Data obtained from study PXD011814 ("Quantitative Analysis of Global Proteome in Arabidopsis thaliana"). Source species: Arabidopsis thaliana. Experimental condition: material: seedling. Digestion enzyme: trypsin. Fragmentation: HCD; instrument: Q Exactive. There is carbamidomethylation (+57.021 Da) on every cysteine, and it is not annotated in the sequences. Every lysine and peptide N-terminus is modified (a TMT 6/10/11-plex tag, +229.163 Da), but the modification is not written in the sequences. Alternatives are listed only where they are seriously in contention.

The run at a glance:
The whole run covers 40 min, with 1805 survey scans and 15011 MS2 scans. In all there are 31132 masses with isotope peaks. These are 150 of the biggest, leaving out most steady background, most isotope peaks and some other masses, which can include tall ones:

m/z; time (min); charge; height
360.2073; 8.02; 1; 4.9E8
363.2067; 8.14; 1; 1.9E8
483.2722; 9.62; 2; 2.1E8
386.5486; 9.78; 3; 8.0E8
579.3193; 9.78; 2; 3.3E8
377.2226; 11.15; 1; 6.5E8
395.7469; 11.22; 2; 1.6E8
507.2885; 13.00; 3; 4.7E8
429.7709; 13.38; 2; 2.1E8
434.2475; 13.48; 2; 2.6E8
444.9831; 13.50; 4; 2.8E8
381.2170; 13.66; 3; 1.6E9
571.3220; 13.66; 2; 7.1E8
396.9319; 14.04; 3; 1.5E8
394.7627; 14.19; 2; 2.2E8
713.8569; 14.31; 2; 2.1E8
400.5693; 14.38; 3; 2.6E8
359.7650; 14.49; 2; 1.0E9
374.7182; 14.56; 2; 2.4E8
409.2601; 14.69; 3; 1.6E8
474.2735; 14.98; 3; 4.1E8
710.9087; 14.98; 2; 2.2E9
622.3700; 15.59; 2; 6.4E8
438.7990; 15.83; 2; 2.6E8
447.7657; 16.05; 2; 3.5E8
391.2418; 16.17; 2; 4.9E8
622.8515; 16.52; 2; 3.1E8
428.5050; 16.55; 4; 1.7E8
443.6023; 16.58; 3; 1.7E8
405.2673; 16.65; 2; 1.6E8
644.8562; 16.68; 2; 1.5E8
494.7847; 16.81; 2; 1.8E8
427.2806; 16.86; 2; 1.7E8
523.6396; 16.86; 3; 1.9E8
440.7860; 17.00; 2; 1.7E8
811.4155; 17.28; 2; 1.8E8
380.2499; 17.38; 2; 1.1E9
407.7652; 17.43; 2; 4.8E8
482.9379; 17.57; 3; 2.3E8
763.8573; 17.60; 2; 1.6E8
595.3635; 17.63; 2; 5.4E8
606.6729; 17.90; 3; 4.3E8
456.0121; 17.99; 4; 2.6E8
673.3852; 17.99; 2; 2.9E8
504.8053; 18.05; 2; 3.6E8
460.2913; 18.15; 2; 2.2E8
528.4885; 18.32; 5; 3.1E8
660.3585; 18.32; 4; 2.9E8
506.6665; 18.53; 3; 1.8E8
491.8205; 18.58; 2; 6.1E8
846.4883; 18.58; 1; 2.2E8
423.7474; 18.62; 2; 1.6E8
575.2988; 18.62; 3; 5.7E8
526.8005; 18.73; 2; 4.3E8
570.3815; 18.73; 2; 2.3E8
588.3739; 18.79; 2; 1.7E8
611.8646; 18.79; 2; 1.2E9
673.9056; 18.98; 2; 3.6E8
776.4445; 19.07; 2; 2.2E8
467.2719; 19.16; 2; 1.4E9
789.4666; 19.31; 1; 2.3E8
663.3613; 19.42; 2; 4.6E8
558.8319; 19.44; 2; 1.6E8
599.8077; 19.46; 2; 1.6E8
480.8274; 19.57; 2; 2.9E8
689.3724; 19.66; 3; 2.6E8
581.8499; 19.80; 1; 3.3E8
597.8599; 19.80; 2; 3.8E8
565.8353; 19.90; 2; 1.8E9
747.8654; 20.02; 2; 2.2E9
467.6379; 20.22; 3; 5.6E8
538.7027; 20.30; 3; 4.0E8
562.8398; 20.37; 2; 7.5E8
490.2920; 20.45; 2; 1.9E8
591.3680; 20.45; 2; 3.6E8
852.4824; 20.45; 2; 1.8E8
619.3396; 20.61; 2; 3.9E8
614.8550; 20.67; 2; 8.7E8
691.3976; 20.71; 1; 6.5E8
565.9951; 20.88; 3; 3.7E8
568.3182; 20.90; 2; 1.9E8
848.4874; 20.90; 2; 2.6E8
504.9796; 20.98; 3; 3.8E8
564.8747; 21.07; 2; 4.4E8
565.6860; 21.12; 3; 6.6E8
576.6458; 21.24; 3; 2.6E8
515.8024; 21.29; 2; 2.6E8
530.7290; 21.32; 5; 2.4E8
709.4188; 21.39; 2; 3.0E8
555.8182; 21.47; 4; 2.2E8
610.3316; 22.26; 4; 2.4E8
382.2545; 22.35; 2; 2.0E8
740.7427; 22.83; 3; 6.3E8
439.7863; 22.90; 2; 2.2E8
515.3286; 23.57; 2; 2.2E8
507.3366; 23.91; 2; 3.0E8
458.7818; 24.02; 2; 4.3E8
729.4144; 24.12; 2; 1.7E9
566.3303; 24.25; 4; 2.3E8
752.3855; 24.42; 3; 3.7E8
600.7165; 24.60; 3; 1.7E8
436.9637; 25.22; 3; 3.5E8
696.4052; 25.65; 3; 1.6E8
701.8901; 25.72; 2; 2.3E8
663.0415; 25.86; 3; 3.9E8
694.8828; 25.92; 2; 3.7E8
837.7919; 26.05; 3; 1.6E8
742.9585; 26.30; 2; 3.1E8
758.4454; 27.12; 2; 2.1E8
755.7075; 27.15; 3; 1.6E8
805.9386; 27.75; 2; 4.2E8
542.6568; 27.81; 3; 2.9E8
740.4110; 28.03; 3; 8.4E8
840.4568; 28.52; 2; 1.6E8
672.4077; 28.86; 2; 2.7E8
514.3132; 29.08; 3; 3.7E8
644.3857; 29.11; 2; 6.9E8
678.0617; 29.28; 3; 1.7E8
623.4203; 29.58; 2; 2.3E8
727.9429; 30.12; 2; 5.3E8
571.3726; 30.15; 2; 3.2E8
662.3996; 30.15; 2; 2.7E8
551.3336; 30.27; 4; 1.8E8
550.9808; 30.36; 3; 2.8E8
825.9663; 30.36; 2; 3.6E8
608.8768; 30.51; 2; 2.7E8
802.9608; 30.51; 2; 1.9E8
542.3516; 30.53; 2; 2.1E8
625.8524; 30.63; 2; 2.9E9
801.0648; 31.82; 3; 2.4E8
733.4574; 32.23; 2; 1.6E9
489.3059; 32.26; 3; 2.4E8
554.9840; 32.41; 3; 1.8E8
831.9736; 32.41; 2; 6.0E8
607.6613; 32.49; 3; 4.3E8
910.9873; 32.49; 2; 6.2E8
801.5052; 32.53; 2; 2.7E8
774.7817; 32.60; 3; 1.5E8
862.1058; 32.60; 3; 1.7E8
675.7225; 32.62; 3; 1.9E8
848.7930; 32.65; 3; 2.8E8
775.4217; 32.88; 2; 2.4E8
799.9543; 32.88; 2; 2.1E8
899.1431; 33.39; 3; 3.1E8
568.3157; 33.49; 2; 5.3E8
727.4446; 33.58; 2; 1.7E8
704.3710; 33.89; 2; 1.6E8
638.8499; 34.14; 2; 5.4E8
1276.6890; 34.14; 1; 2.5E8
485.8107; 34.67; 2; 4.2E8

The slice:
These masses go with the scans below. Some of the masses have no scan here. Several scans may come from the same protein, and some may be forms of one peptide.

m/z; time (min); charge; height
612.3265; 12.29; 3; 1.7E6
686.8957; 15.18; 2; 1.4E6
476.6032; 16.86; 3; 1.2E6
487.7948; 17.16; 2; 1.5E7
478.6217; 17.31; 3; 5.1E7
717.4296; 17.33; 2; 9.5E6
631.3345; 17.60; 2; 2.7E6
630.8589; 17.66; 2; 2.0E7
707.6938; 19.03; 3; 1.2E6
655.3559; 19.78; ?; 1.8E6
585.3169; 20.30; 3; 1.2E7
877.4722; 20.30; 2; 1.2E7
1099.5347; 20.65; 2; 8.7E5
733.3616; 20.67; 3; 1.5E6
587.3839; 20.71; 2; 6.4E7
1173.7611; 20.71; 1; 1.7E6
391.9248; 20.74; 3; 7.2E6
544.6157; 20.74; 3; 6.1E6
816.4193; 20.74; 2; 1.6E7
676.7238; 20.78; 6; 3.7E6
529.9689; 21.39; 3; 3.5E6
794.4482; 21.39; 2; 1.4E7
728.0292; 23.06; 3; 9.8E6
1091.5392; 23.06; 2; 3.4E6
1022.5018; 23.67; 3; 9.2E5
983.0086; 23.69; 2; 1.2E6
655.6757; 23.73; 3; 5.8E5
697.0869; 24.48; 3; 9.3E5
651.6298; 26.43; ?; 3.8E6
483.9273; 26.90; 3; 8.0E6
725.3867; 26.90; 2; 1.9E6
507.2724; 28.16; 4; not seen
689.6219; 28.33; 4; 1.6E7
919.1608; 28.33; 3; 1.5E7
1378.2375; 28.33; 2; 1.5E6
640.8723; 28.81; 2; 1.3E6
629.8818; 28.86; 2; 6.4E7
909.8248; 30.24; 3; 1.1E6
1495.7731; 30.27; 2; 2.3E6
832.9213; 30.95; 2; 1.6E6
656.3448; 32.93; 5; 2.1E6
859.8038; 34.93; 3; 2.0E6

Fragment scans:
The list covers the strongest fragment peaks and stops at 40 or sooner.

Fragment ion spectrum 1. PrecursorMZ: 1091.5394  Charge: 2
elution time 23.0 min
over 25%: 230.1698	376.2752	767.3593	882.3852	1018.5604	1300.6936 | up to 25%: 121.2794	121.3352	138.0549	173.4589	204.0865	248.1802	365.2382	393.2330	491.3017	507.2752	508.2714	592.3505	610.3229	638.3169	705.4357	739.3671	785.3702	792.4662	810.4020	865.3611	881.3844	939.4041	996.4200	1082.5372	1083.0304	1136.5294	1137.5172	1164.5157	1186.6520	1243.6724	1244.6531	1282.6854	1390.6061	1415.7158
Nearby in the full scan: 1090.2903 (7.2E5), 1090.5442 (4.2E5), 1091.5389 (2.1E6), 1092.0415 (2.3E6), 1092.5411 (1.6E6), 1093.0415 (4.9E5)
Assignments: tag ion = 230.1698, a1 = 365.2382, y1 = 376.2752, b1 = 393.2330, y2 = 491.3017, b2 = 507.2752, y3 = 592.3505, a3 = 610.3229, b3 = 638.3169, y4 = 705.4357, a4 = 739.3671, b4 = 767.3593, y5 = 792.4662, b5-NH3 = 865.3611, b5 = 882.3852, b6 = 939.4041, b7 = 996.4200, y7 = 1018.5604, prec-H2O^2 = 1082.5372, prec-NH3^2 = 1083.0304, a9 = 1136.5294, b9 = 1164.5157, y9 = 1186.6520, y10 = 1243.6724, y11-H2O = 1282.6854, y11 = 1300.6936, b11 = 1390.6061, y12 = 1415.7158
Top hit: YNMEN(+0.98)GGPAPESITDK
Estimated confidence: 0.99
Runners-up: none
From: Probable phosphoglucomutase, cytoplasmic 1 (At1g23190, O49299) (or a close relative)

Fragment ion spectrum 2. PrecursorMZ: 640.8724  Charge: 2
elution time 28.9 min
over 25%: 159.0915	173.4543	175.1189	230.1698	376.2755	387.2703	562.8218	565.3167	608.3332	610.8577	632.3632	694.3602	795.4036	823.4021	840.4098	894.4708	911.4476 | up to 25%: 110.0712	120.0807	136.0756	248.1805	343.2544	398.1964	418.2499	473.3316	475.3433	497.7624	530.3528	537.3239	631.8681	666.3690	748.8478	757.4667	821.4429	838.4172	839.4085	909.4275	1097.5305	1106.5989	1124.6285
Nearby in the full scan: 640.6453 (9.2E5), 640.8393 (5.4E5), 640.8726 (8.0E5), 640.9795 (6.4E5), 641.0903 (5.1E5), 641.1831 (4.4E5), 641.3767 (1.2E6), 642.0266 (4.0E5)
Assignments: y1 = 175.1189, tag ion = 230.1698, b1 = 343.2544, y3 = 387.2703, prec-H2O^2 = 631.8681, prec-NH3^2 = 632.3632, b5 = 757.4667, b6 = 894.4708
Top hit: LVSVEDIVR + a sodium ion in place of a proton (+21.982 Da) (site open)
Estimated confidence: 0.75
Runners-up: none
From: Probable phosphoglucomutase, cytoplasmic 1 (At1g23190, O49299), if the peptide is right

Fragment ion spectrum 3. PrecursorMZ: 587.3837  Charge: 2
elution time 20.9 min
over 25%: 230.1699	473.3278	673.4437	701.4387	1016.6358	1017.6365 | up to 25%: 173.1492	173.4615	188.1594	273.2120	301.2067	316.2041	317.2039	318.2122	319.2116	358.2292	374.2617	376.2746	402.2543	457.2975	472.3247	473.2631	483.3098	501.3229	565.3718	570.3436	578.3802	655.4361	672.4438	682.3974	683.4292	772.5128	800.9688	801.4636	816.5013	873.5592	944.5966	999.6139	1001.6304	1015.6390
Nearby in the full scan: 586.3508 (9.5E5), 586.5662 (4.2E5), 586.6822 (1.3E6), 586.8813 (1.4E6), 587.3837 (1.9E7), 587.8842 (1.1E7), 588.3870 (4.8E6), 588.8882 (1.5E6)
Assignments: tag ion = 230.1699, a1 = 273.2120, b1 = 301.2067, a2 = 374.2617, y1 = 376.2746, b2 = 402.2543, y2 = 473.3278, b3-H2O = 483.3098, b3 = 501.3229, b4-H2O = 570.3436, prec-H2O^2 = 578.3802, y4-H2O = 655.4361, y4 = 673.4437, b5-H2O = 683.4292, b5 = 701.4387, y5 = 772.5128, y6 = 873.5592
Top hit: ATVSLPK
Estimated confidence: 0.90
Runners-up: none
From: Large ribosomal subunit protein uL1c (RPL1, Q9LY66)

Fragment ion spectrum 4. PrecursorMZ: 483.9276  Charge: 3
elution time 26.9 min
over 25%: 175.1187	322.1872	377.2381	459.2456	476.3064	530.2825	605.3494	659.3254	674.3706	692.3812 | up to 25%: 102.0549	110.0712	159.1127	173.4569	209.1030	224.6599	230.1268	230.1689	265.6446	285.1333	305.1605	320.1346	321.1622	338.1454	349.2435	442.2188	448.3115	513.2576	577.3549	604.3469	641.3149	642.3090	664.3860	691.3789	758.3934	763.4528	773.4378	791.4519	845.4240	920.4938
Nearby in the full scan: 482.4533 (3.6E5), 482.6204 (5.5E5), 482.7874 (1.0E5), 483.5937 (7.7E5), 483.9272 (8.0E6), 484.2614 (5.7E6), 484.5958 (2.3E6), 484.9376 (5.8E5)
Assignments: imm(E) = 102.0549, imm(H) = 110.0712, y1 = 175.1187, internal AH = 209.1030, y3^2 = 230.1268, tag ion = 230.1689, y4^2 = 265.6446, internal HF = 285.1333, y2-NH3 = 305.1605, internal EAH-H2O = 320.1346, y5-H2O^2 = 321.1622, y2 = 322.1872, internal EAH = 338.1454, a1 = 349.2435, b1 = 377.2381, y3-NH3 = 442.2188, a2 = 448.3115, y3 = 459.2456, b2 = 476.3064, y4-NH3 = 513.2576, y4 = 530.2825, a3 = 577.3549, b3 = 605.3494, y5-H2O = 641.3149, y5 = 659.3254, a4 = 664.3860, b4-H2O = 674.3706, b4 = 692.3812, y6 = 758.3934, a5 = 763.4528, b5-H2O = 773.4378, b5 = 791.4519, y7 = 845.4240, b6 = 920.4938
Top hit: FVESVEAHFR
Estimated confidence: 0.99
Runners-up: none
From: Large ribosomal subunit protein uL1c (RPL1, Q9LY66)

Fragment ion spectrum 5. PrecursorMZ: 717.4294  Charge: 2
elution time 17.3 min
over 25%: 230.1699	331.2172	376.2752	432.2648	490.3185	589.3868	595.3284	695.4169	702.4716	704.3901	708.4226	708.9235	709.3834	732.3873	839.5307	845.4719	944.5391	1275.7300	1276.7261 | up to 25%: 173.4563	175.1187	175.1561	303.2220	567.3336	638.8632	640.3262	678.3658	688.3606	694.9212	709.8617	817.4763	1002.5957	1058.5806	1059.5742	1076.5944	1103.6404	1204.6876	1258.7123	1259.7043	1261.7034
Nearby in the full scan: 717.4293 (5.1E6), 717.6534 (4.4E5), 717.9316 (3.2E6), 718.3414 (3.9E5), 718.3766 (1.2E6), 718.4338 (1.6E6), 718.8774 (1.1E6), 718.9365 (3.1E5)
Assignments: tag ion = 230.1699, a1 = 303.2220, b1 = 331.2172, y1 = 376.2752, b2 = 432.2648, y2 = 490.3185, a3 = 567.3336, y3 = 589.3868, b3 = 595.3284, y4 = 702.4716, a4 = 704.3901, prec-H2O^2 = 708.4226, prec-H2O^2 13C = 708.9235, b4 = 732.3873, a5 = 817.4763, y5 = 839.5307, b5 = 845.4719, b6 = 944.5391, y6 = 1002.5957, b7 = 1058.5806, y7 = 1103.6404
Top hit: TTYHLVNK
Estimated confidence: 0.99
Runners-up: none
From: Glycerate dehydrogenase HPR, peroxisomal (HPR, Q9C9W5)

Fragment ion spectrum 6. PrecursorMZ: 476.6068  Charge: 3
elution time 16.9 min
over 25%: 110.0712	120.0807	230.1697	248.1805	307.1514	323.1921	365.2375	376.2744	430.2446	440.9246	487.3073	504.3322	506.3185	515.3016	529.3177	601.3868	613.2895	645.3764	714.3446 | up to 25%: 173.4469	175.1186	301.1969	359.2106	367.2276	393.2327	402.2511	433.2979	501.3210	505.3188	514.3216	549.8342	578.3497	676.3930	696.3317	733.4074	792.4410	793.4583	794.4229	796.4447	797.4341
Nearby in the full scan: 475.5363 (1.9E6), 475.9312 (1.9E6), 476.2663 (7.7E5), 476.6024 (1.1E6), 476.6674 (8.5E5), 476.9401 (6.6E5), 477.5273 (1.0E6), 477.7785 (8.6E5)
Assignments: imm(H) = 110.0712, tag ion = 230.1697, y3^2 = 301.1969, b3^2 = 307.1514, b1 = 367.2276, y1 = 376.2744, y2-NH3 = 487.3073, y2 = 504.3322, y3 = 601.3868, b3 = 613.2895, b4-H2O = 696.3317, b4 = 714.3446
Top hit: HMDTLPQK
Estimated confidence: 0.99
Runners-up: none
From: Adenylosuccinate synthetase, chloroplastic (PURA, Q96529)

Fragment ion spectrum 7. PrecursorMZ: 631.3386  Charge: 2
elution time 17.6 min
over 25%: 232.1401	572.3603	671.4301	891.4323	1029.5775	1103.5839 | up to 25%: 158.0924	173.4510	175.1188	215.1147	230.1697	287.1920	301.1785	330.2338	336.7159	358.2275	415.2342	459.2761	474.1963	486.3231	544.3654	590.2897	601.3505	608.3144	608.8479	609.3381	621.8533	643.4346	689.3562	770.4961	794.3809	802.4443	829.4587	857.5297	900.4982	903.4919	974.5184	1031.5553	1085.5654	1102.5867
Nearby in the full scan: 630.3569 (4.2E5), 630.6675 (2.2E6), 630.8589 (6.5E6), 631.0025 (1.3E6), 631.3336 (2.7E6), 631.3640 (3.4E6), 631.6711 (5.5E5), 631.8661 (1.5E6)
Assignments: none
Top hit: unidentified
Part of the spectrum fits: GATLVVSGDGR, charge 2, m/z 630.86; its peaks: y1 = 175.1188, y2 = 232.1401, b2 = 358.2275, b3 = 459.2761, b4 = 572.3603, y6 = 590.2897, b5 = 671.4301, y7 = 689.3562, b6 = 770.4961, y8 = 802.4443, b7 = 857.5297, y9 = 903.4919, b9 = 1029.5775

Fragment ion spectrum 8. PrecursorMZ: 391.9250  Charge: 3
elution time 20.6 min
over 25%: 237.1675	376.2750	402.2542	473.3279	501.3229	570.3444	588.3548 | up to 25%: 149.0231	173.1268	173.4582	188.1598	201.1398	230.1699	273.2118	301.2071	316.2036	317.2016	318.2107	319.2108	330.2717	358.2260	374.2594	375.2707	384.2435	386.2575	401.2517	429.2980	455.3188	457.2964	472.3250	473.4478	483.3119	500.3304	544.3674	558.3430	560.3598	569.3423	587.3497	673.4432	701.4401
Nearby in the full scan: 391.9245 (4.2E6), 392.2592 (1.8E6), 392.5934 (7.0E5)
The same neutral mass as scan 3, in a different charge state and at about the same time. The peaks in common include scan 3's b1, b2, b3, b5, y1, y2 and y4.
Assignments: tag ion = 230.1699, y2^2 = 237.1675, a1 = 273.2118, b1 = 301.2071, a2 = 374.2594, y1 = 376.2750, b2-H2O = 384.2435, b2 = 402.2542, y2-H2O = 455.3188, y2 = 473.3279, b3-H2O = 483.3119, b3 = 501.3229, a4 = 560.3598, b4-H2O = 570.3444, b4 = 588.3548, y4 = 673.4432, b5 = 701.4401
Top hit: ATVSLPK
Estimated confidence: 0.98
Runners-up: none
From: Large ribosomal subunit protein uL1c (RPL1, Q9LY66)

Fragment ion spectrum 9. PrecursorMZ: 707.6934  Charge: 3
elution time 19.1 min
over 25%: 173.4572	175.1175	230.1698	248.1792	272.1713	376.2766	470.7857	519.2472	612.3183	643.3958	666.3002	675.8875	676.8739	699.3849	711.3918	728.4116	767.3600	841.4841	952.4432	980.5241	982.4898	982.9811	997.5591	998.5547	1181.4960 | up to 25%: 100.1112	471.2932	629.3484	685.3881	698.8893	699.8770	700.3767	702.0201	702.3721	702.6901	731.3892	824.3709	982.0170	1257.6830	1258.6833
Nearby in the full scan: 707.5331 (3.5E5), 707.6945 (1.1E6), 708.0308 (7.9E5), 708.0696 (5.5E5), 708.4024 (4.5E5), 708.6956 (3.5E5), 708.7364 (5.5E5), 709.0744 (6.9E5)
Assignments: y1 = 175.1175, tag ion = 230.1698, y2 = 272.1713, y8^2 = 470.7857, b2 = 519.2472, y5-NH3 = 612.3183, y5 = 629.3484, b3 = 666.3002, prec-NH3^3 = 702.0201, y6-NH3 = 711.3918, y6 = 728.4116, b4 = 767.3600, b5 = 824.3709, y7 = 841.4841, b6 = 952.4432, b8 = 1181.4960
Top hit: ECFTGQNDVIVSNRPR
Estimated confidence: 0.99
Runners-up: none
From: Cytochrome P450 81F4 (CYP81F4, Q9SZU1)

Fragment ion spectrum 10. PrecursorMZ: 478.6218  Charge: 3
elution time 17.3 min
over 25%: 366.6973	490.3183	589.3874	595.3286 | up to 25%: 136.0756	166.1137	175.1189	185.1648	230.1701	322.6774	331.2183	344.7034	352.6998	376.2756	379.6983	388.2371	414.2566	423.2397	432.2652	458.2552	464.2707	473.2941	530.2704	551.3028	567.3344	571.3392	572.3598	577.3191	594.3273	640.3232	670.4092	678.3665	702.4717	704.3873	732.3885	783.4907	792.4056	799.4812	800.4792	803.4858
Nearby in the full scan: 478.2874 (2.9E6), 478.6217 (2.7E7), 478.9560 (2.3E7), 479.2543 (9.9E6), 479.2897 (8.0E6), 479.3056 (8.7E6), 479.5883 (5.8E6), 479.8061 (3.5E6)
The same neutral mass as scan 5, at another charge and at about the same time. Recurring here: scan 5's b1, b2, b3, b4, y1, y2, y3 and y4.
Assignments: imm(Y) = 136.0756, tag ion = 230.1701, b1 = 331.2183, b4^2 = 366.6973, y1 = 376.2756, b2-H2O = 414.2566, b5^2 = 423.2397, b2 = 432.2652, y2-NH3 = 473.2941, y2 = 490.3183, a3 = 567.3344, y3-NH3 = 572.3598, b3-H2O = 577.3191, y3 = 589.3874, b3 = 595.3286, y4 = 702.4717, b4 = 732.3885
Top hit: TTYHLVNK
Estimated confidence: 0.99
Runners-up: none
From: Glycerate dehydrogenase HPR, peroxisomal (HPR, Q9C9W5)

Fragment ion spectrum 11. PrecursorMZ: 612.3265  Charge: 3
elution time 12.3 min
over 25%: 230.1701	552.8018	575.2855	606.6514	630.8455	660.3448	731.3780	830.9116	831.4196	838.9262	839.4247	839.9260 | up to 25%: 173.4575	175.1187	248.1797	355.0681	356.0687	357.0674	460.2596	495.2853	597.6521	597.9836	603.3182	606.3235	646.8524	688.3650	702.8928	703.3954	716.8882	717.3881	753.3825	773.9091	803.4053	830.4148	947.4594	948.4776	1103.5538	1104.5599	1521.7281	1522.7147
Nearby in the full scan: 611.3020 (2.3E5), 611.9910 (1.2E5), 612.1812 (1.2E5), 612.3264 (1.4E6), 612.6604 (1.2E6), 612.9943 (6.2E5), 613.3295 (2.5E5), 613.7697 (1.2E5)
Assignments: y1 = 175.1187, tag ion = 230.1701, b2 = 460.2596, b5^2 = 495.2853, b6^2 = 552.8018, b3 = 575.2855, b7^2 = 603.3182, prec-H2O^3 = 606.3235, prec-NH3^3 = 606.6514, y9^2 = 630.8455, b8^2 = 660.3448, y10^2 = 688.3650, b9^2 = 716.8882, b9^2 13C = 717.3881, y6 = 731.3780, b10^2 = 773.9091
Top hit: TEDGKDTNLNNR
Estimated confidence: 0.99
Runners-up: none
From: At3g19650 (At3g19650, Q9LJN1)

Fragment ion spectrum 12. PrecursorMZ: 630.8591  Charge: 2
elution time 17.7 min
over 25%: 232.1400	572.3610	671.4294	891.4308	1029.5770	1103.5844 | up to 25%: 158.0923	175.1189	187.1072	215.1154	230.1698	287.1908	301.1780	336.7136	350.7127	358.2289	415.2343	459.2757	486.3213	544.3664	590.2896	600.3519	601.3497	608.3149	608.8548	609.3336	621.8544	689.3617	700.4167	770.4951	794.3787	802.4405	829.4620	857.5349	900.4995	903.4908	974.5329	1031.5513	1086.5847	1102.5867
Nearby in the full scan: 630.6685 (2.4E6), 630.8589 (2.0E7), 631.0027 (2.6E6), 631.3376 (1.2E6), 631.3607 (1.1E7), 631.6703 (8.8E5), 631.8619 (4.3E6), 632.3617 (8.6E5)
Assignments: y1-NH3 = 158.0923, y1 = 175.1189, internal VS = 187.1072, y2-NH3 = 215.1154, tag ion = 230.1698, y2 = 232.1400, b1 = 287.1908, b2 = 358.2289, b3 = 459.2757, a4 = 544.3664, b4 = 572.3610, y6 = 590.2896, prec-H2O^2 = 621.8544, b5 = 671.4294, y7 = 689.3617, b6 = 770.4951, y8 = 802.4405, b7 = 857.5349, y9 = 903.4908, y10 = 974.5329, b9 = 1029.5770
Top hit: GATLVVSGDGR
Estimated confidence: 0.99
Runners-up: none
From: Probable phosphoglucomutase, cytoplasmic 1 (At1g23190, O49299) (or a close relative)

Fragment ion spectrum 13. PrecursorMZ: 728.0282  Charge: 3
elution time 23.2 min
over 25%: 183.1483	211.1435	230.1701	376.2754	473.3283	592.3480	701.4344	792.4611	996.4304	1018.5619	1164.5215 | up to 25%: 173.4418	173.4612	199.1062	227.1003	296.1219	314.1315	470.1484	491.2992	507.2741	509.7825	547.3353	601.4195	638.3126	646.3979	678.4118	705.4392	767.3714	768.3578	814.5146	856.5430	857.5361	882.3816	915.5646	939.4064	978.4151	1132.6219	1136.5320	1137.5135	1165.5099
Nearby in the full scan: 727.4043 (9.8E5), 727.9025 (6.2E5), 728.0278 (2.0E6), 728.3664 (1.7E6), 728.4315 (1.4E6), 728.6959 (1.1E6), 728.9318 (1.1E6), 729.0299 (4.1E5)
The same neutral mass as scan 1, at another charge and at about the same time. Shared peaks include that scan's b7, b9, y1, y2, y3, y4, y5 and y7.
Assignments: internal PE-CO = 199.1062, internal PE = 227.1003, tag ion = 230.1701, internal PES-H2O = 296.1219, internal PES = 314.1315, y1 = 376.2754, y2 = 491.2992, b2 = 507.2741, y7^2 = 509.7825, y3 = 592.3480, b3 = 638.3126, y4 = 705.4392, b4 = 767.3714, y5 = 792.4611, b5 = 882.3816, b6 = 939.4064, b7-H2O = 978.4151, b7 = 996.4304, y7 = 1018.5619, b9 = 1164.5215
Top hit: YNMEN(+0.98)GGPAPESITDK
Estimated confidence: 0.98
Runners-up: none
From: Probable phosphoglucomutase, cytoplasmic 1 (At1g23190, O49299) (or a close relative)

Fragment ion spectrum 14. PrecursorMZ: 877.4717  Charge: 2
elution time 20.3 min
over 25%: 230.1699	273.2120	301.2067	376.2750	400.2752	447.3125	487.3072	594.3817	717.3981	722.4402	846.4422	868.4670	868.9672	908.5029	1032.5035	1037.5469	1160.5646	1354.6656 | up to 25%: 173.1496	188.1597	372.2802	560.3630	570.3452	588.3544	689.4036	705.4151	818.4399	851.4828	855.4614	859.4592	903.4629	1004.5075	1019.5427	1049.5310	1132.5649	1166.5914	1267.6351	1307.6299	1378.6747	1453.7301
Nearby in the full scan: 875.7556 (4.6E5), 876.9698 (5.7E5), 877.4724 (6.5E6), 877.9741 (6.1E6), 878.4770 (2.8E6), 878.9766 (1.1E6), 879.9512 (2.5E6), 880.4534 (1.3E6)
Assignments: tag ion = 230.1699, a1 = 273.2120, b1 = 301.2067, a2 = 372.2802, y1 = 376.2750, b2 = 400.2752, y2 = 447.3125, b3 = 487.3072, a4 = 560.3630, b4-H2O = 570.3452, b4 = 588.3544, y3 = 594.3817, a5 = 689.4036, y4-NH3 = 705.4151, b5 = 717.3981, y4 = 722.4402, a6 = 818.4399, b6 = 846.4422, y5 = 851.4828, prec-H2O^2 = 868.4670, prec-H2O^2 13C = 868.9672, b7 = 903.4629, y6 = 908.5029, a8 = 1004.5075, y7-H2O = 1019.5427, b8 = 1032.5035, y7 = 1037.5469, a9 = 1132.5649, b9 = 1160.5646, y8 = 1166.5914, y9 = 1267.6351, b10 = 1307.6299, y10 = 1354.6656, b11 = 1378.6747, y11 = 1453.7301
Top hit: AVSTEEGEQFAK
Estimated confidence: 0.99
Runners-up: none
From: Ras-related protein RABB1c (RABB1C, P92963)

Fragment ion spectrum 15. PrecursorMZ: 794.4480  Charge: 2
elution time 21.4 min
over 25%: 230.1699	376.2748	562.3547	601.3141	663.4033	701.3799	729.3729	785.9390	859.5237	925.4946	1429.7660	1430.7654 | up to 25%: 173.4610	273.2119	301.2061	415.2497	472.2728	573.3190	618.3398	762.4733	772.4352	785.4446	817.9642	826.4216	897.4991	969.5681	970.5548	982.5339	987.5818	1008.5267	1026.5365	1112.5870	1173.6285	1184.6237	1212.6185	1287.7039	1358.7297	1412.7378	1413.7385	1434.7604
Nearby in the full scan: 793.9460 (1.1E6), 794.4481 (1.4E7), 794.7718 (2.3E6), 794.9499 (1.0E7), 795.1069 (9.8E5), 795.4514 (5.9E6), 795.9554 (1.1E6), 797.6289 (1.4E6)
Assignments: tag ion = 230.1699, a1 = 273.2119, b1 = 301.2061, y1 = 376.2748, b2 = 415.2497, b3 = 472.2728, y2 = 562.3547, a4 = 573.3190, b4 = 601.3141, y3 = 663.4033, a5 = 701.3799, b5 = 729.3729, y4 = 762.4733, prec-H2O^2 = 785.4446, prec-NH3^2 = 785.9390, b6 = 826.4216, y5 = 859.5237, a7 = 897.4991, b7 = 925.4946, y6-H2O = 969.5681, y6-NH3 = 970.5548, y6 = 987.5818, b8-H2O = 1008.5267, b8 = 1026.5365, a9 = 1184.6237, b9 = 1212.6185
Top hit: ANGEQPVTWK
Estimated confidence: 0.99
Runners-up: none
From: Glycerate dehydrogenase HPR, peroxisomal (HPR, Q9C9W5)

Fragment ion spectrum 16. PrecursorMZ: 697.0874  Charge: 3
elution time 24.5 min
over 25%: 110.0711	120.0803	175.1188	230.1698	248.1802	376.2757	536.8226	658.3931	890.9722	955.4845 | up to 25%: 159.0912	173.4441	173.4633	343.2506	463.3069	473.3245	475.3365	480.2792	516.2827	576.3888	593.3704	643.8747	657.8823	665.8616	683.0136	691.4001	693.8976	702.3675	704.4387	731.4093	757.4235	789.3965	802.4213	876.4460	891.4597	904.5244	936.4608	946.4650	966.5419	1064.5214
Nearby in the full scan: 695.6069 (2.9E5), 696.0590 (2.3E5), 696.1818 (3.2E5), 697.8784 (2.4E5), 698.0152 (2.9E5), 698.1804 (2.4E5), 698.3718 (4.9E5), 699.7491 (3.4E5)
Assignments: tag ion = 230.1698, y1 = 376.2757, y2 = 463.3069, b4^2 = 480.2792, b5^2 = 536.8226, y3 = 576.3888, b6^2 = 593.3704, b7^2 = 657.8823, prec-NH3^3 = 691.4001, y4 = 704.4387, b9^2 = 757.4235, y6 = 904.5244
Top hit: DKQEILEAQLSK
Estimated confidence: 0.99
Runners-up: none
From: hypothetical protein (AT9943_LOCUS9821, A0A7G2EET5)

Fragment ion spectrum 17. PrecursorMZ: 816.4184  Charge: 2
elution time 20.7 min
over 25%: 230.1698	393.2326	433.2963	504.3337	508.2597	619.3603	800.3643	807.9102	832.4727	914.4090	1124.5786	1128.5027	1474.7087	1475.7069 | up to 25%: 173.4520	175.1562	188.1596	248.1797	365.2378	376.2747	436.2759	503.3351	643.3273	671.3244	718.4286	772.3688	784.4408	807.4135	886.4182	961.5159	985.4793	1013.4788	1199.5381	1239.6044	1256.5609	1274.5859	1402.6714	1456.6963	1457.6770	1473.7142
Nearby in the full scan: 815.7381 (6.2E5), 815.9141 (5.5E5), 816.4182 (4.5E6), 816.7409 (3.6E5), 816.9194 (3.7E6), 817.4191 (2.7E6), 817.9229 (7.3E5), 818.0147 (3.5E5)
Assignments: tag ion = 230.1698, a1 = 365.2378, y1 = 376.2747, b1 = 393.2326, y2 = 433.2963, y3 = 504.3337, b2 = 508.2597, y4 = 619.3603, a3 = 643.3273, b3 = 671.3244, y5 = 718.4286, a4 = 772.3688, b4 = 800.3643, prec-H2O^2 = 807.4135, prec-NH3^2 = 807.9102, y6 = 832.4727, a5 = 886.4182, b5 = 914.4090, y7 = 961.5159, a6 = 985.4793, b6 = 1013.4788, y8 = 1124.5786, b7 = 1128.5027, b8 = 1199.5381, y9 = 1239.6044, b9 = 1256.5609
Top hit: YDYENVDAGK
Estimated confidence: 0.99
Runners-up: none
From: Probable phosphoglucomutase, cytoplasmic 1 (At1g23190, O49299)

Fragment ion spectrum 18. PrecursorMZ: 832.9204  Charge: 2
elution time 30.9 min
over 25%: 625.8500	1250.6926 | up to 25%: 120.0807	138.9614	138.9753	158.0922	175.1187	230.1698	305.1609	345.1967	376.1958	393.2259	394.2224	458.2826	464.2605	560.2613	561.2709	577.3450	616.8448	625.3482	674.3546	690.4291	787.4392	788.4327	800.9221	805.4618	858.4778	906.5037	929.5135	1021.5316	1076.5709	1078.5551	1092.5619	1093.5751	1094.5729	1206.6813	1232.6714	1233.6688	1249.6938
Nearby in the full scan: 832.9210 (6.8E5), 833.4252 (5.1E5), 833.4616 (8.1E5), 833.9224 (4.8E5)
Assignments: y1-NH3 = 158.0922, y1 = 175.1187, tag ion = 230.1698, b2 = 458.2826, prec-CH4SO^2 = 800.9221
Top hit: IDELEEM(+15.99)LTGNR
Estimated confidence: 0.60
Runners-up: none
From: NADH dehydrogenase [ubiquinone] iron-sulfur protein 2 (NAD7, P93306), if the peptide is right

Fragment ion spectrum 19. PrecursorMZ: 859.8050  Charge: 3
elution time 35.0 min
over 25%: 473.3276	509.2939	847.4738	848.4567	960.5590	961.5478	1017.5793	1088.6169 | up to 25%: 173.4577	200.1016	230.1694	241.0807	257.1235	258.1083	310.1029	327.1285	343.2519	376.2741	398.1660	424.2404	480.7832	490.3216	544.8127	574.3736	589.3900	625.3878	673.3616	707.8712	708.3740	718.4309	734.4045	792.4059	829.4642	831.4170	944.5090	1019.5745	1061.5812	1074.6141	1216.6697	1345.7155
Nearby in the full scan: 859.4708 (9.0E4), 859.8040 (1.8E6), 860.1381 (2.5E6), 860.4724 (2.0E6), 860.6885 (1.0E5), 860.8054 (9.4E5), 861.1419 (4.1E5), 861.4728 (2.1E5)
Assignments: internal AQ = 200.1016, tag ion = 230.1694, internal GAQ = 257.1235, internal QE = 258.1083, b1 = 343.2519, y1 = 376.2741, y2 = 473.3276, b2 = 490.3216, y3 = 574.3736, b3 = 589.3900, b4 = 718.4309, y4 = 734.4045, b5-H2O = 829.4642, y5-NH3 = 831.4170, b5 = 847.4738, y6-NH3 = 944.5090, b6 = 960.5590, b7 = 1017.5793, y7 = 1074.6141, b8 = 1088.6169, b9 = 1216.6697, b10 = 1345.7155
Top hit: IFVEELGAQESALLNCTPK
Estimated confidence: 0.99
Runners-up: none
From: Probable phosphoglucomutase, cytoplasmic 1 (At1g23190, O49299)

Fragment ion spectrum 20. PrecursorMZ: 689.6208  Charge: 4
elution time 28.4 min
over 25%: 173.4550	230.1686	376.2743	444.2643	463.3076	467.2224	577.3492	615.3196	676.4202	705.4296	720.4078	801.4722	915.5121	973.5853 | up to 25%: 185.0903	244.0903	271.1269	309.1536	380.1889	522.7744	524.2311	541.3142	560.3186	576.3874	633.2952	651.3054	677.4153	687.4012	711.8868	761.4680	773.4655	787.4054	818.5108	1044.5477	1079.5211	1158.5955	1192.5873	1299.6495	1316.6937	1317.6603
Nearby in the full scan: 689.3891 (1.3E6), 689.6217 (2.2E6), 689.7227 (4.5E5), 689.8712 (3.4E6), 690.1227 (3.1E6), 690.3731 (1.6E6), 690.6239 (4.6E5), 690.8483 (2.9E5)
Assignments: internal SP = 185.0903, tag ion = 230.1686, internal NE = 244.0903, internal PPN = 309.1536, y1 = 376.2743, internal PPNA = 380.1889, b2 = 444.2643, y2 = 463.3076, internal PPNAS = 467.2224, b3 = 541.3142, y3-NH3 = 560.3186, y3 = 577.3492, y4 = 676.4202, y12-NH3^2 = 711.8868, y12^2 = 720.4078, b5 = 801.4722, b6 = 915.5121, y7 = 973.5853, b7 = 1044.5477, b8 = 1158.5955, b10-NH3 = 1299.6495
Top hit: VDPFLNENASPPNASPSIVNSK
Estimated confidence: 0.99
Runners-up: none
From: Glycerate dehydrogenase HPR, peroxisomal (HPR, Q9C9W5)

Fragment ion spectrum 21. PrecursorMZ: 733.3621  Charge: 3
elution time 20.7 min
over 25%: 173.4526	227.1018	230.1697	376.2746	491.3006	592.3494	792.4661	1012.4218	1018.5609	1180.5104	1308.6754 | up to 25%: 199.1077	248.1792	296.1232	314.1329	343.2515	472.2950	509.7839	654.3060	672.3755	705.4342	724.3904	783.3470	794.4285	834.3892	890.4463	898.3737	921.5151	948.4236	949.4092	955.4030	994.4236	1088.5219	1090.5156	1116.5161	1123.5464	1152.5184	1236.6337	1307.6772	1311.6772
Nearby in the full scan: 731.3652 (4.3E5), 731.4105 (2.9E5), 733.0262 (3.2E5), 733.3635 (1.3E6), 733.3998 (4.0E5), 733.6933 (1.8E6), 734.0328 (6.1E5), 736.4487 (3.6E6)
Compared with scan 1, the neutral mass is about 16.00 Da heavier. Recurring here: scan 1's y1, y2, y3, y4, y5 and y7. Moved by the same mass: that scan's b3 to 654.3060, b4 to 783.3470, b5 to 898.3737, b6 to 955.4030, b7 to 1012.4218.
Assignments: internal PE-CO = 199.1077, internal PE = 227.1018, tag ion = 230.1697, internal PES-H2O = 296.1232, internal PES = 314.1329, y1 = 376.2746, y2 = 491.3006, y7^2 = 509.7839, y3 = 592.3494, b3 = 654.3060, y4 = 705.4342, b4 = 783.3470, y5 = 792.4661, b5 = 898.3737, y6 = 921.5151, b7-CH4SO = 948.4236, b6 = 955.4030, b7 = 1012.4218, y7 = 1018.5609, b9-CH4SO = 1116.5161, a9 = 1152.5184, b9 = 1180.5104
Top hit: YNM(+15.99)EN(+0.98)GGPAPESITDK
Estimated confidence: 0.99
Runners-up: none
From: Probable phosphoglucomutase, cytoplasmic 1 (At1g23190, O49299) (or a close relative)

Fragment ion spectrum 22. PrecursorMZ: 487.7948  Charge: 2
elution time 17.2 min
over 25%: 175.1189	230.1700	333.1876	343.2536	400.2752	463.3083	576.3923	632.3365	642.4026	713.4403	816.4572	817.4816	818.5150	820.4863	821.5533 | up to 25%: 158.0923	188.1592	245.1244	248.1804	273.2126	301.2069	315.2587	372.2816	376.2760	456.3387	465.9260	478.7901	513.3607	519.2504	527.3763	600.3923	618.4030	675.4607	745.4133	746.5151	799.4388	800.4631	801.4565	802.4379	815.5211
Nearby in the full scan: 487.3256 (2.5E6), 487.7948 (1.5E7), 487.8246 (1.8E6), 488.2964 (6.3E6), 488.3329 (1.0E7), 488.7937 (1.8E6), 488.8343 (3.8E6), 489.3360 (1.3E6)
Assignments: y1-NH3 = 158.0923, y1 = 175.1189, tag ion = 230.1700, y2-NH3 = 245.1244, a1 = 315.2587, y3 = 333.1876, b1 = 343.2536, b2 = 456.3387, prec-H2O^2 = 478.7901, y5 = 519.2504, b3 = 527.3763, y6 = 632.3365, b4 = 642.4026, b5 = 713.4403
Top hit: IIADASR
Estimated confidence: 0.99
Runners-up: none
From: SEC1 family transport protein SLY1 (SLY1, Q9SL48)

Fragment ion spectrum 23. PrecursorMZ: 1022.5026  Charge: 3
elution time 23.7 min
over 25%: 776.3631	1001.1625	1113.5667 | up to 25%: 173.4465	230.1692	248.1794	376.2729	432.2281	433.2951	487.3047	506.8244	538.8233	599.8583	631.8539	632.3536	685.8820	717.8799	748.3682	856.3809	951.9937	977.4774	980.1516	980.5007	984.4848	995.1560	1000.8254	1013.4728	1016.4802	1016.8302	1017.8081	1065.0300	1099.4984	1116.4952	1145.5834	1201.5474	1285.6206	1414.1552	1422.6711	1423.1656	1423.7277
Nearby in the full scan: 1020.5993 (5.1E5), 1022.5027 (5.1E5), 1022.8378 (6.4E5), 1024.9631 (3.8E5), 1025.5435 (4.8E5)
Assignments: tag ion = 230.1692, y1 = 376.2729, b2 = 432.2281, y2 = 433.2951, y7-CH4SO^2 = 506.8244, y7^2 = 538.8233, y9-CH4SO^2 = 599.8583, y9^2 = 631.8539, y9^2 13C = 632.3536, y11-CH4SO^2 = 685.8820, y11^2 = 717.8799, a6 = 748.3682, b6 = 776.3631, prec-CH4SO^3 = 1001.1625, prec-H2O^3 = 1016.4802, prec-NH3^3 = 1016.8302, b9 = 1099.4984
Top hit: SDTGGEPPEFGAAADGDADRNM(+15.99)ILGK
Estimated confidence: 0.90
Runners-up: none
From: Probable phosphoglucomutase, cytoplasmic 1 (At1g23190, O49299)

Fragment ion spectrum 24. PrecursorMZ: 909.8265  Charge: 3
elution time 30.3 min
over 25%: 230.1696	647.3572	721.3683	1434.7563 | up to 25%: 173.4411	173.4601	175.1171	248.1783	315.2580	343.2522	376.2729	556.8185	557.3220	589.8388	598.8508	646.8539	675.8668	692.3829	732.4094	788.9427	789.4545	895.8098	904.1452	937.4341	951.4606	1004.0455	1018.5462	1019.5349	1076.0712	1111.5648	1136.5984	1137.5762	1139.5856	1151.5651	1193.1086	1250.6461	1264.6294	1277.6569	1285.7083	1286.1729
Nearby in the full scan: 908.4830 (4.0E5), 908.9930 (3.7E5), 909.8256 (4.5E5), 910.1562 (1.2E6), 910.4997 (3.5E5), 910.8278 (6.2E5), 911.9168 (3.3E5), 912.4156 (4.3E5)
Assignments: y1 = 175.1171, tag ion = 230.1696, a1 = 315.2580, b1 = 343.2522, b6^2 = 589.8388, b7^2 = 647.3572, b8^2 = 675.8668, b4 = 692.3829, y7 = 721.3683, b9^2 = 732.4094, b10^2 = 788.9427, prec-NH3^3 = 904.1452, y9 = 937.4341, b14^2 = 1004.0455, y17^2 = 1018.5462, b16^2 = 1076.0712, y19^2 = 1111.5648, y11 = 1151.5651, y20^2 = 1193.1086, y12 = 1264.6294, y14 = 1434.7563
Top hit: IYADKEN(+0.98)GIITLTDSGIGMTR
Estimated confidence: 0.99
Runners-up: none
From: Heat shock protein 90-6, mitochondrial (HSP90-6, F4JFN3)

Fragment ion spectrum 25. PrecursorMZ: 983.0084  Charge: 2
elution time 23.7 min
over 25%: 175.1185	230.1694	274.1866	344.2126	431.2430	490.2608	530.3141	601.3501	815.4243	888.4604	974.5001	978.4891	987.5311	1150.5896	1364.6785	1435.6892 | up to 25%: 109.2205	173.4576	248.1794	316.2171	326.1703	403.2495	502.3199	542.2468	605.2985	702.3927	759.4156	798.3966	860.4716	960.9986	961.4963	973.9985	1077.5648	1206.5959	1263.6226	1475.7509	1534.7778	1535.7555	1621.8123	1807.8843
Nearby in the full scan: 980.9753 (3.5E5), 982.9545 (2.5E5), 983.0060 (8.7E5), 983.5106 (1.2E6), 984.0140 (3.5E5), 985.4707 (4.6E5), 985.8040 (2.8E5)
Assignments: y1 = 175.1185, tag ion = 230.1694, y2 = 274.1866, a1 = 316.2171, internal PLD = 326.1703, b1 = 344.2126, a2 = 403.2495, b2 = 431.2430, y4 = 490.2608, a3 = 502.3199, b3 = 530.3141, internal PLDSE = 542.2468, b4 = 601.3501, y5 = 605.2985, b5 = 702.3927, b6 = 759.4156, y7-NH3 = 798.3966, y7 = 815.4243, a7 = 860.4716, b7 = 888.4604, prec-H2O^2 = 973.9985, prec-NH3^2 = 974.5001, y8 = 978.4891, b8 = 987.5311, y9 = 1077.5648, b9 = 1150.5896, y10 = 1206.5959, y11 = 1263.6226, y12 = 1364.6785, y13 = 1435.6892, b12 = 1475.7509, y14 = 1534.7778, y15 = 1621.8123
Top hit: NSVATGEVYPLDSEVR
Estimated confidence: 0.99
Runners-up: none
From: 3-isopropylmalate dehydratase small subunit 1 (SSU1, Q9ZW85)

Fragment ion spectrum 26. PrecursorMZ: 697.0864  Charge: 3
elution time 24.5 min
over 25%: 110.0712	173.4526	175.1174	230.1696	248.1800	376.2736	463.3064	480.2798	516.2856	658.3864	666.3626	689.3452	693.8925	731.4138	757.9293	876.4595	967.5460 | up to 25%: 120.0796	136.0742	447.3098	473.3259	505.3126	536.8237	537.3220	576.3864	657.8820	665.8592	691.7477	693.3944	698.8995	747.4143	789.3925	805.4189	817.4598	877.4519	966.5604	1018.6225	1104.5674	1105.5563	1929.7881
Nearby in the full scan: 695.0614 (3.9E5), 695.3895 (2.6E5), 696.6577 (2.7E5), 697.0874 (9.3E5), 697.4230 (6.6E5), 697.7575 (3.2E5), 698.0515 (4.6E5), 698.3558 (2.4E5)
The same precursor as scan 16 and at about the same time. Recurring here: scan 16's b4^2, b5^2, b7^2, y1, y2 and y3.
Assignments: tag ion = 230.1696, y1 = 376.2736, y2 = 463.3064, b4^2 = 480.2798, b5^2 = 536.8237, b5^2 13C = 537.3220, y3 = 576.3864, b7^2 = 657.8820, b8^2 = 693.3944, b8^2 13C = 693.8925
Top hit: DKQEILEAQLSK
Estimated confidence: 0.99
Runners-up: none
From: hypothetical protein (AT9943_LOCUS9821, A0A7G2EET5)

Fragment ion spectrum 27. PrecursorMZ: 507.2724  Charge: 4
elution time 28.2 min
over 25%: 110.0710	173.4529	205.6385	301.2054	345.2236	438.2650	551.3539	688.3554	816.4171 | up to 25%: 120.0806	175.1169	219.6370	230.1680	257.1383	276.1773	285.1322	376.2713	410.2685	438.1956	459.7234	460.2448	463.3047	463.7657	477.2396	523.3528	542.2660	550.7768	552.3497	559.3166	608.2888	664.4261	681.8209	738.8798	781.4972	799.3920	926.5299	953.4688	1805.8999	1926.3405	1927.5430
Assignments: imm(H) = 110.0710, imm(F) = 120.0806, y1 = 175.1169, b2^2 = 219.6370, tag ion = 230.1680, internal FH-CO = 257.1383, b3^2 = 276.1773, internal FH = 285.1322, b1 = 301.2054, y3 = 345.2236, a2 = 410.2685, b2 = 438.2650, y4 = 460.2448, b6^2 = 463.7657, y8^2 = 477.2396, a3 = 523.3528, y9-NH3^2 = 542.2660, y9^2 = 550.7768, b3 = 551.3539, y5 = 559.3166, y10^2 = 608.2888, b4 = 664.4261, y11^2 = 681.8209, y6 = 688.3554, y7-NH3 = 799.3920, y7 = 816.4171, b6 = 926.5299, y8 = 953.4688
Top hit: AHLLFDFHQEVDGLR
Estimated confidence: 0.99
Runners-up: none
From: Adenylosuccinate synthetase, chloroplastic (PURA, Q96529)

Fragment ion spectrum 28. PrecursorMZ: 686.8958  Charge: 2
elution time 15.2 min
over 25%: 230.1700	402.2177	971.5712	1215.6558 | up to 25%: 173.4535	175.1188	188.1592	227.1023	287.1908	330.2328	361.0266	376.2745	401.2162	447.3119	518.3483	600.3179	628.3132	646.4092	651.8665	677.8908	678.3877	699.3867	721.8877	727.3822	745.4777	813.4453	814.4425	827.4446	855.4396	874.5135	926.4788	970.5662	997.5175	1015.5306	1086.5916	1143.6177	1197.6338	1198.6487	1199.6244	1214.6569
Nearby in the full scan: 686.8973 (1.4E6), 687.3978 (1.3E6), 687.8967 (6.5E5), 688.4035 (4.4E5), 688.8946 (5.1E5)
Assignments: internal PE = 227.1023, tag ion = 230.1700, b1 = 287.1908, y1 = 376.2745, b2 = 402.2177, y2 = 447.3119, y3 = 518.3483, a4 = 600.3179, b4 = 628.3132, y4 = 646.4092, prec-H2O^2 = 677.8908, prec-NH3^2 = 678.3877, a5 = 699.3867, b5 = 727.3822, y5 = 745.4777, a6 = 827.4446, b6 = 855.4396, y6 = 874.5135, b7 = 926.4788, y7 = 971.5712, b8 = 997.5175, y8 = 1086.5916
Top hit: GDPEVQAAK
Estimated confidence: 0.99
Runners-up: none
From: Protein CONSERVED ONLY IN THE GREEN LINEAGE 160, chloroplastic (CGL160, O82279)

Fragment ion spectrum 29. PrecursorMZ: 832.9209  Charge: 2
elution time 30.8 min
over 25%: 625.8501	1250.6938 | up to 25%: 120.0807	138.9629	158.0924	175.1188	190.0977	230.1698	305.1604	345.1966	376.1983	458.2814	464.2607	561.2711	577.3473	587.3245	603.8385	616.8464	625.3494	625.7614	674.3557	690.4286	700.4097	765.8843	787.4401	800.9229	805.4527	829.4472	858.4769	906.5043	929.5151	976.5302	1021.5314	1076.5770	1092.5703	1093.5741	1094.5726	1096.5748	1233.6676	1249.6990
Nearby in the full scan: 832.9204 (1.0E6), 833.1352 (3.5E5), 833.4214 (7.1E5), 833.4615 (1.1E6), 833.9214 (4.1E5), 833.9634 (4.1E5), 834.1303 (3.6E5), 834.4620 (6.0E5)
Assignments: y1-NH3 = 158.0924, y1 = 175.1188, tag ion = 230.1698, b2 = 458.2814, b3 = 587.3245, b4 = 700.4097, prec-CH4SO^2 = 800.9229, b5 = 829.4472
Top hit: IDELEEM(+15.99)LTGNR
Estimated confidence: 0.90
Runners-up: none
From: NADH dehydrogenase [ubiquinone] iron-sulfur protein 2 (NAD7, P93306)

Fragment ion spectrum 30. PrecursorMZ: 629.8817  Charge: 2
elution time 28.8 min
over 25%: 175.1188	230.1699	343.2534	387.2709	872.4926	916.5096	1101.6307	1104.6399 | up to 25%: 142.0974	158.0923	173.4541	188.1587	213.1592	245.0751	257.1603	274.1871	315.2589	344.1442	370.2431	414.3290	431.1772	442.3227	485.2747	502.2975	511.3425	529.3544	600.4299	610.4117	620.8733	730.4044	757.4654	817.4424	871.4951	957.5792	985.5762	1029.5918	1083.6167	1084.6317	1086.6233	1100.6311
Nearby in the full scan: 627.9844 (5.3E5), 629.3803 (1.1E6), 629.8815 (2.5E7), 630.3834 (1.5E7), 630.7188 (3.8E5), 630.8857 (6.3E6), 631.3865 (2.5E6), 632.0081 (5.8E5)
Assignments: y1-NH3 = 158.0923, y1 = 175.1188, internal IV = 213.1592, tag ion = 230.1699, internal ED = 245.0751, y2-NH3 = 257.1603, y2 = 274.1871, a1 = 315.2589, b1 = 343.2534, internal VED = 344.1442, y3-NH3 = 370.2431, y3 = 387.2709, a2 = 414.3290, internal SVED = 431.1772, b2 = 442.3227, y4-NH3 = 485.2747, y4 = 502.2975, b3-H2O = 511.3425, b3 = 529.3544, b4-H2O = 610.4117, prec-H2O^2 = 620.8733, y6 = 730.4044, b5 = 757.4654, y7 = 817.4424, b6 = 872.4926, y8 = 916.5096, a7 = 957.5792, b7 = 985.5762
Top hit: LVSVEDIVR
Estimated confidence: 0.99
Runners-up: none
From: Probable phosphoglucomutase, cytoplasmic 1 (At1g23190, O49299)

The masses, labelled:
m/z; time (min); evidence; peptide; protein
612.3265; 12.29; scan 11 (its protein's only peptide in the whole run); TEDGKDTNLNNR; At3g19650 (Q9LJN1) (rests on one peptide)
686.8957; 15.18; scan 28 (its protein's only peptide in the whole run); GDPEVQAAK; CGL160 (rests on one peptide)
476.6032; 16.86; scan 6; HMDTLPQK; PURA
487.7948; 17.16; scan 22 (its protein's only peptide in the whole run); IIADASR; SLY1 (rests on one peptide)
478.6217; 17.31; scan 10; TTYHLVNK; HPR
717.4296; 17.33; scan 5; TTYHLVNK; HPR
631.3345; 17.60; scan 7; unassigned; -
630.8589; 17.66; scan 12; GATLVVSGDGR; At1g23190 (or a close relative)
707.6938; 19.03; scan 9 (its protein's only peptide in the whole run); ECFTGQNDVIVSNRPR; CYP81F4 (rests on one peptide)
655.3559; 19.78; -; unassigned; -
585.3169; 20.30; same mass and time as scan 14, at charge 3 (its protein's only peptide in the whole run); AVSTEEGEQFAK; RABB1C (rests on one peptide)
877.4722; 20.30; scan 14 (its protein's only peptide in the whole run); AVSTEEGEQFAK; RABB1C (rests on one peptide)
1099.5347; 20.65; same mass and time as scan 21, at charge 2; YNM(+15.99)EN(+0.98)GGPAPESITDK; At1g23190 (or a close relative)
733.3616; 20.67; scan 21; YNM(+15.99)EN(+0.98)GGPAPESITDK; At1g23190 (or a close relative)
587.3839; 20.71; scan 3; ATVSLPK; RPL1
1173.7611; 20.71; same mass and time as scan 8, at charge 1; ATVSLPK; RPL1
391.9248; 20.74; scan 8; ATVSLPK; RPL1
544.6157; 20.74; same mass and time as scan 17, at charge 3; YDYENVDAGK; At1g23190
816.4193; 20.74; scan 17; YDYENVDAGK; At1g23190
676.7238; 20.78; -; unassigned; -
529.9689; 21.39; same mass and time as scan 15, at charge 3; ANGEQPVTWK; HPR
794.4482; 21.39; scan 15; ANGEQPVTWK; HPR
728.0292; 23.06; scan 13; YNMEN(+0.98)GGPAPESITDK; At1g23190 (or a close relative)
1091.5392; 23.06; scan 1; YNMEN(+0.98)GGPAPESITDK; At1g23190 (or a close relative)
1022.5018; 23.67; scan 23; SDTGGEPPEFGAAADGDADRNM(+15.99)ILGK; At1g23190
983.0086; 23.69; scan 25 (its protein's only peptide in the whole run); NSVATGEVYPLDSEVR; SSU1 (rests on one peptide)
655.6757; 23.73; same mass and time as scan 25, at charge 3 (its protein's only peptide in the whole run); NSVATGEVYPLDSEVR; SSU1 (rests on one peptide)
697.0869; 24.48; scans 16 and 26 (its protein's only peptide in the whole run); DKQEILEAQLSK; hypothetical protein (A0A7G2EET5) (rests on one peptide)
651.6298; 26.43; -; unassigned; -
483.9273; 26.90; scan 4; FVESVEAHFR; RPL1
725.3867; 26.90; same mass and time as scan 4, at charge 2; FVESVEAHFR; RPL1
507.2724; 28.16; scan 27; AHLLFDFHQEVDGLR; PURA
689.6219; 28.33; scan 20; VDPFLNENASPPNASPSIVNSK; HPR
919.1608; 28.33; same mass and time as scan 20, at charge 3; VDPFLNENASPPNASPSIVNSK; HPR
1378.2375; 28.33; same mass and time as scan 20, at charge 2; VDPFLNENASPPNASPSIVNSK; HPR
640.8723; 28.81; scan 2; LVSVEDIVR and a sodium ion in place of a proton (+21.982 Da), position not fixed by the fragments (uncertain); At1g23190, if the peptide is right
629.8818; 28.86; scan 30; LVSVEDIVR; At1g23190
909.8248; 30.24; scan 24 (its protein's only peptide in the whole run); IYADKEN(+0.98)GIITLTDSGIGMTR; HSP90-6 (rests on one peptide)
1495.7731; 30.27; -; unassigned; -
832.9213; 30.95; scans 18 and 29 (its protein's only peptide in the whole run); IDELEEM(+15.99)LTGNR; NAD7 (rests on one peptide)
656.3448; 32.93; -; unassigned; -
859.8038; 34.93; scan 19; IFVEELGAQESALLNCTPK; At1g23190

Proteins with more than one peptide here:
- Scans 1, 12, 13, 17, 19, 21, 23 and 30: 6 peptides of Probable phosphoglucomutase, cytoplasmic 1 (At1g23190, O49299). These scans cover residues 54-64, 137-152, 240-258, 285-310, 426-434 and 448-457 of its 583 residues. 2 of the peptides could also come from a close relative. Scan 2 may belong here too.
- Scans 3, 4 and 8: 2 peptides of Large ribosomal subunit protein uL1c (RPL1, Q9LY66). These scans cover residues 146-155 and 169-175 of its 346 residues.
- Scans 5, 10, 15 and 20: 3 peptides of Glycerate dehydrogenase HPR, peroxisomal (HPR, Q9C9W5). These scans cover residues 216-225, 249-256 and 356-377 of its 386 residues.
- Scans 6 and 27: 2 peptides of Adenylosuccinate synthetase, chloroplastic (PURA, Q96529). These scans cover residues 169-183 and 219-226 of its 490 residues.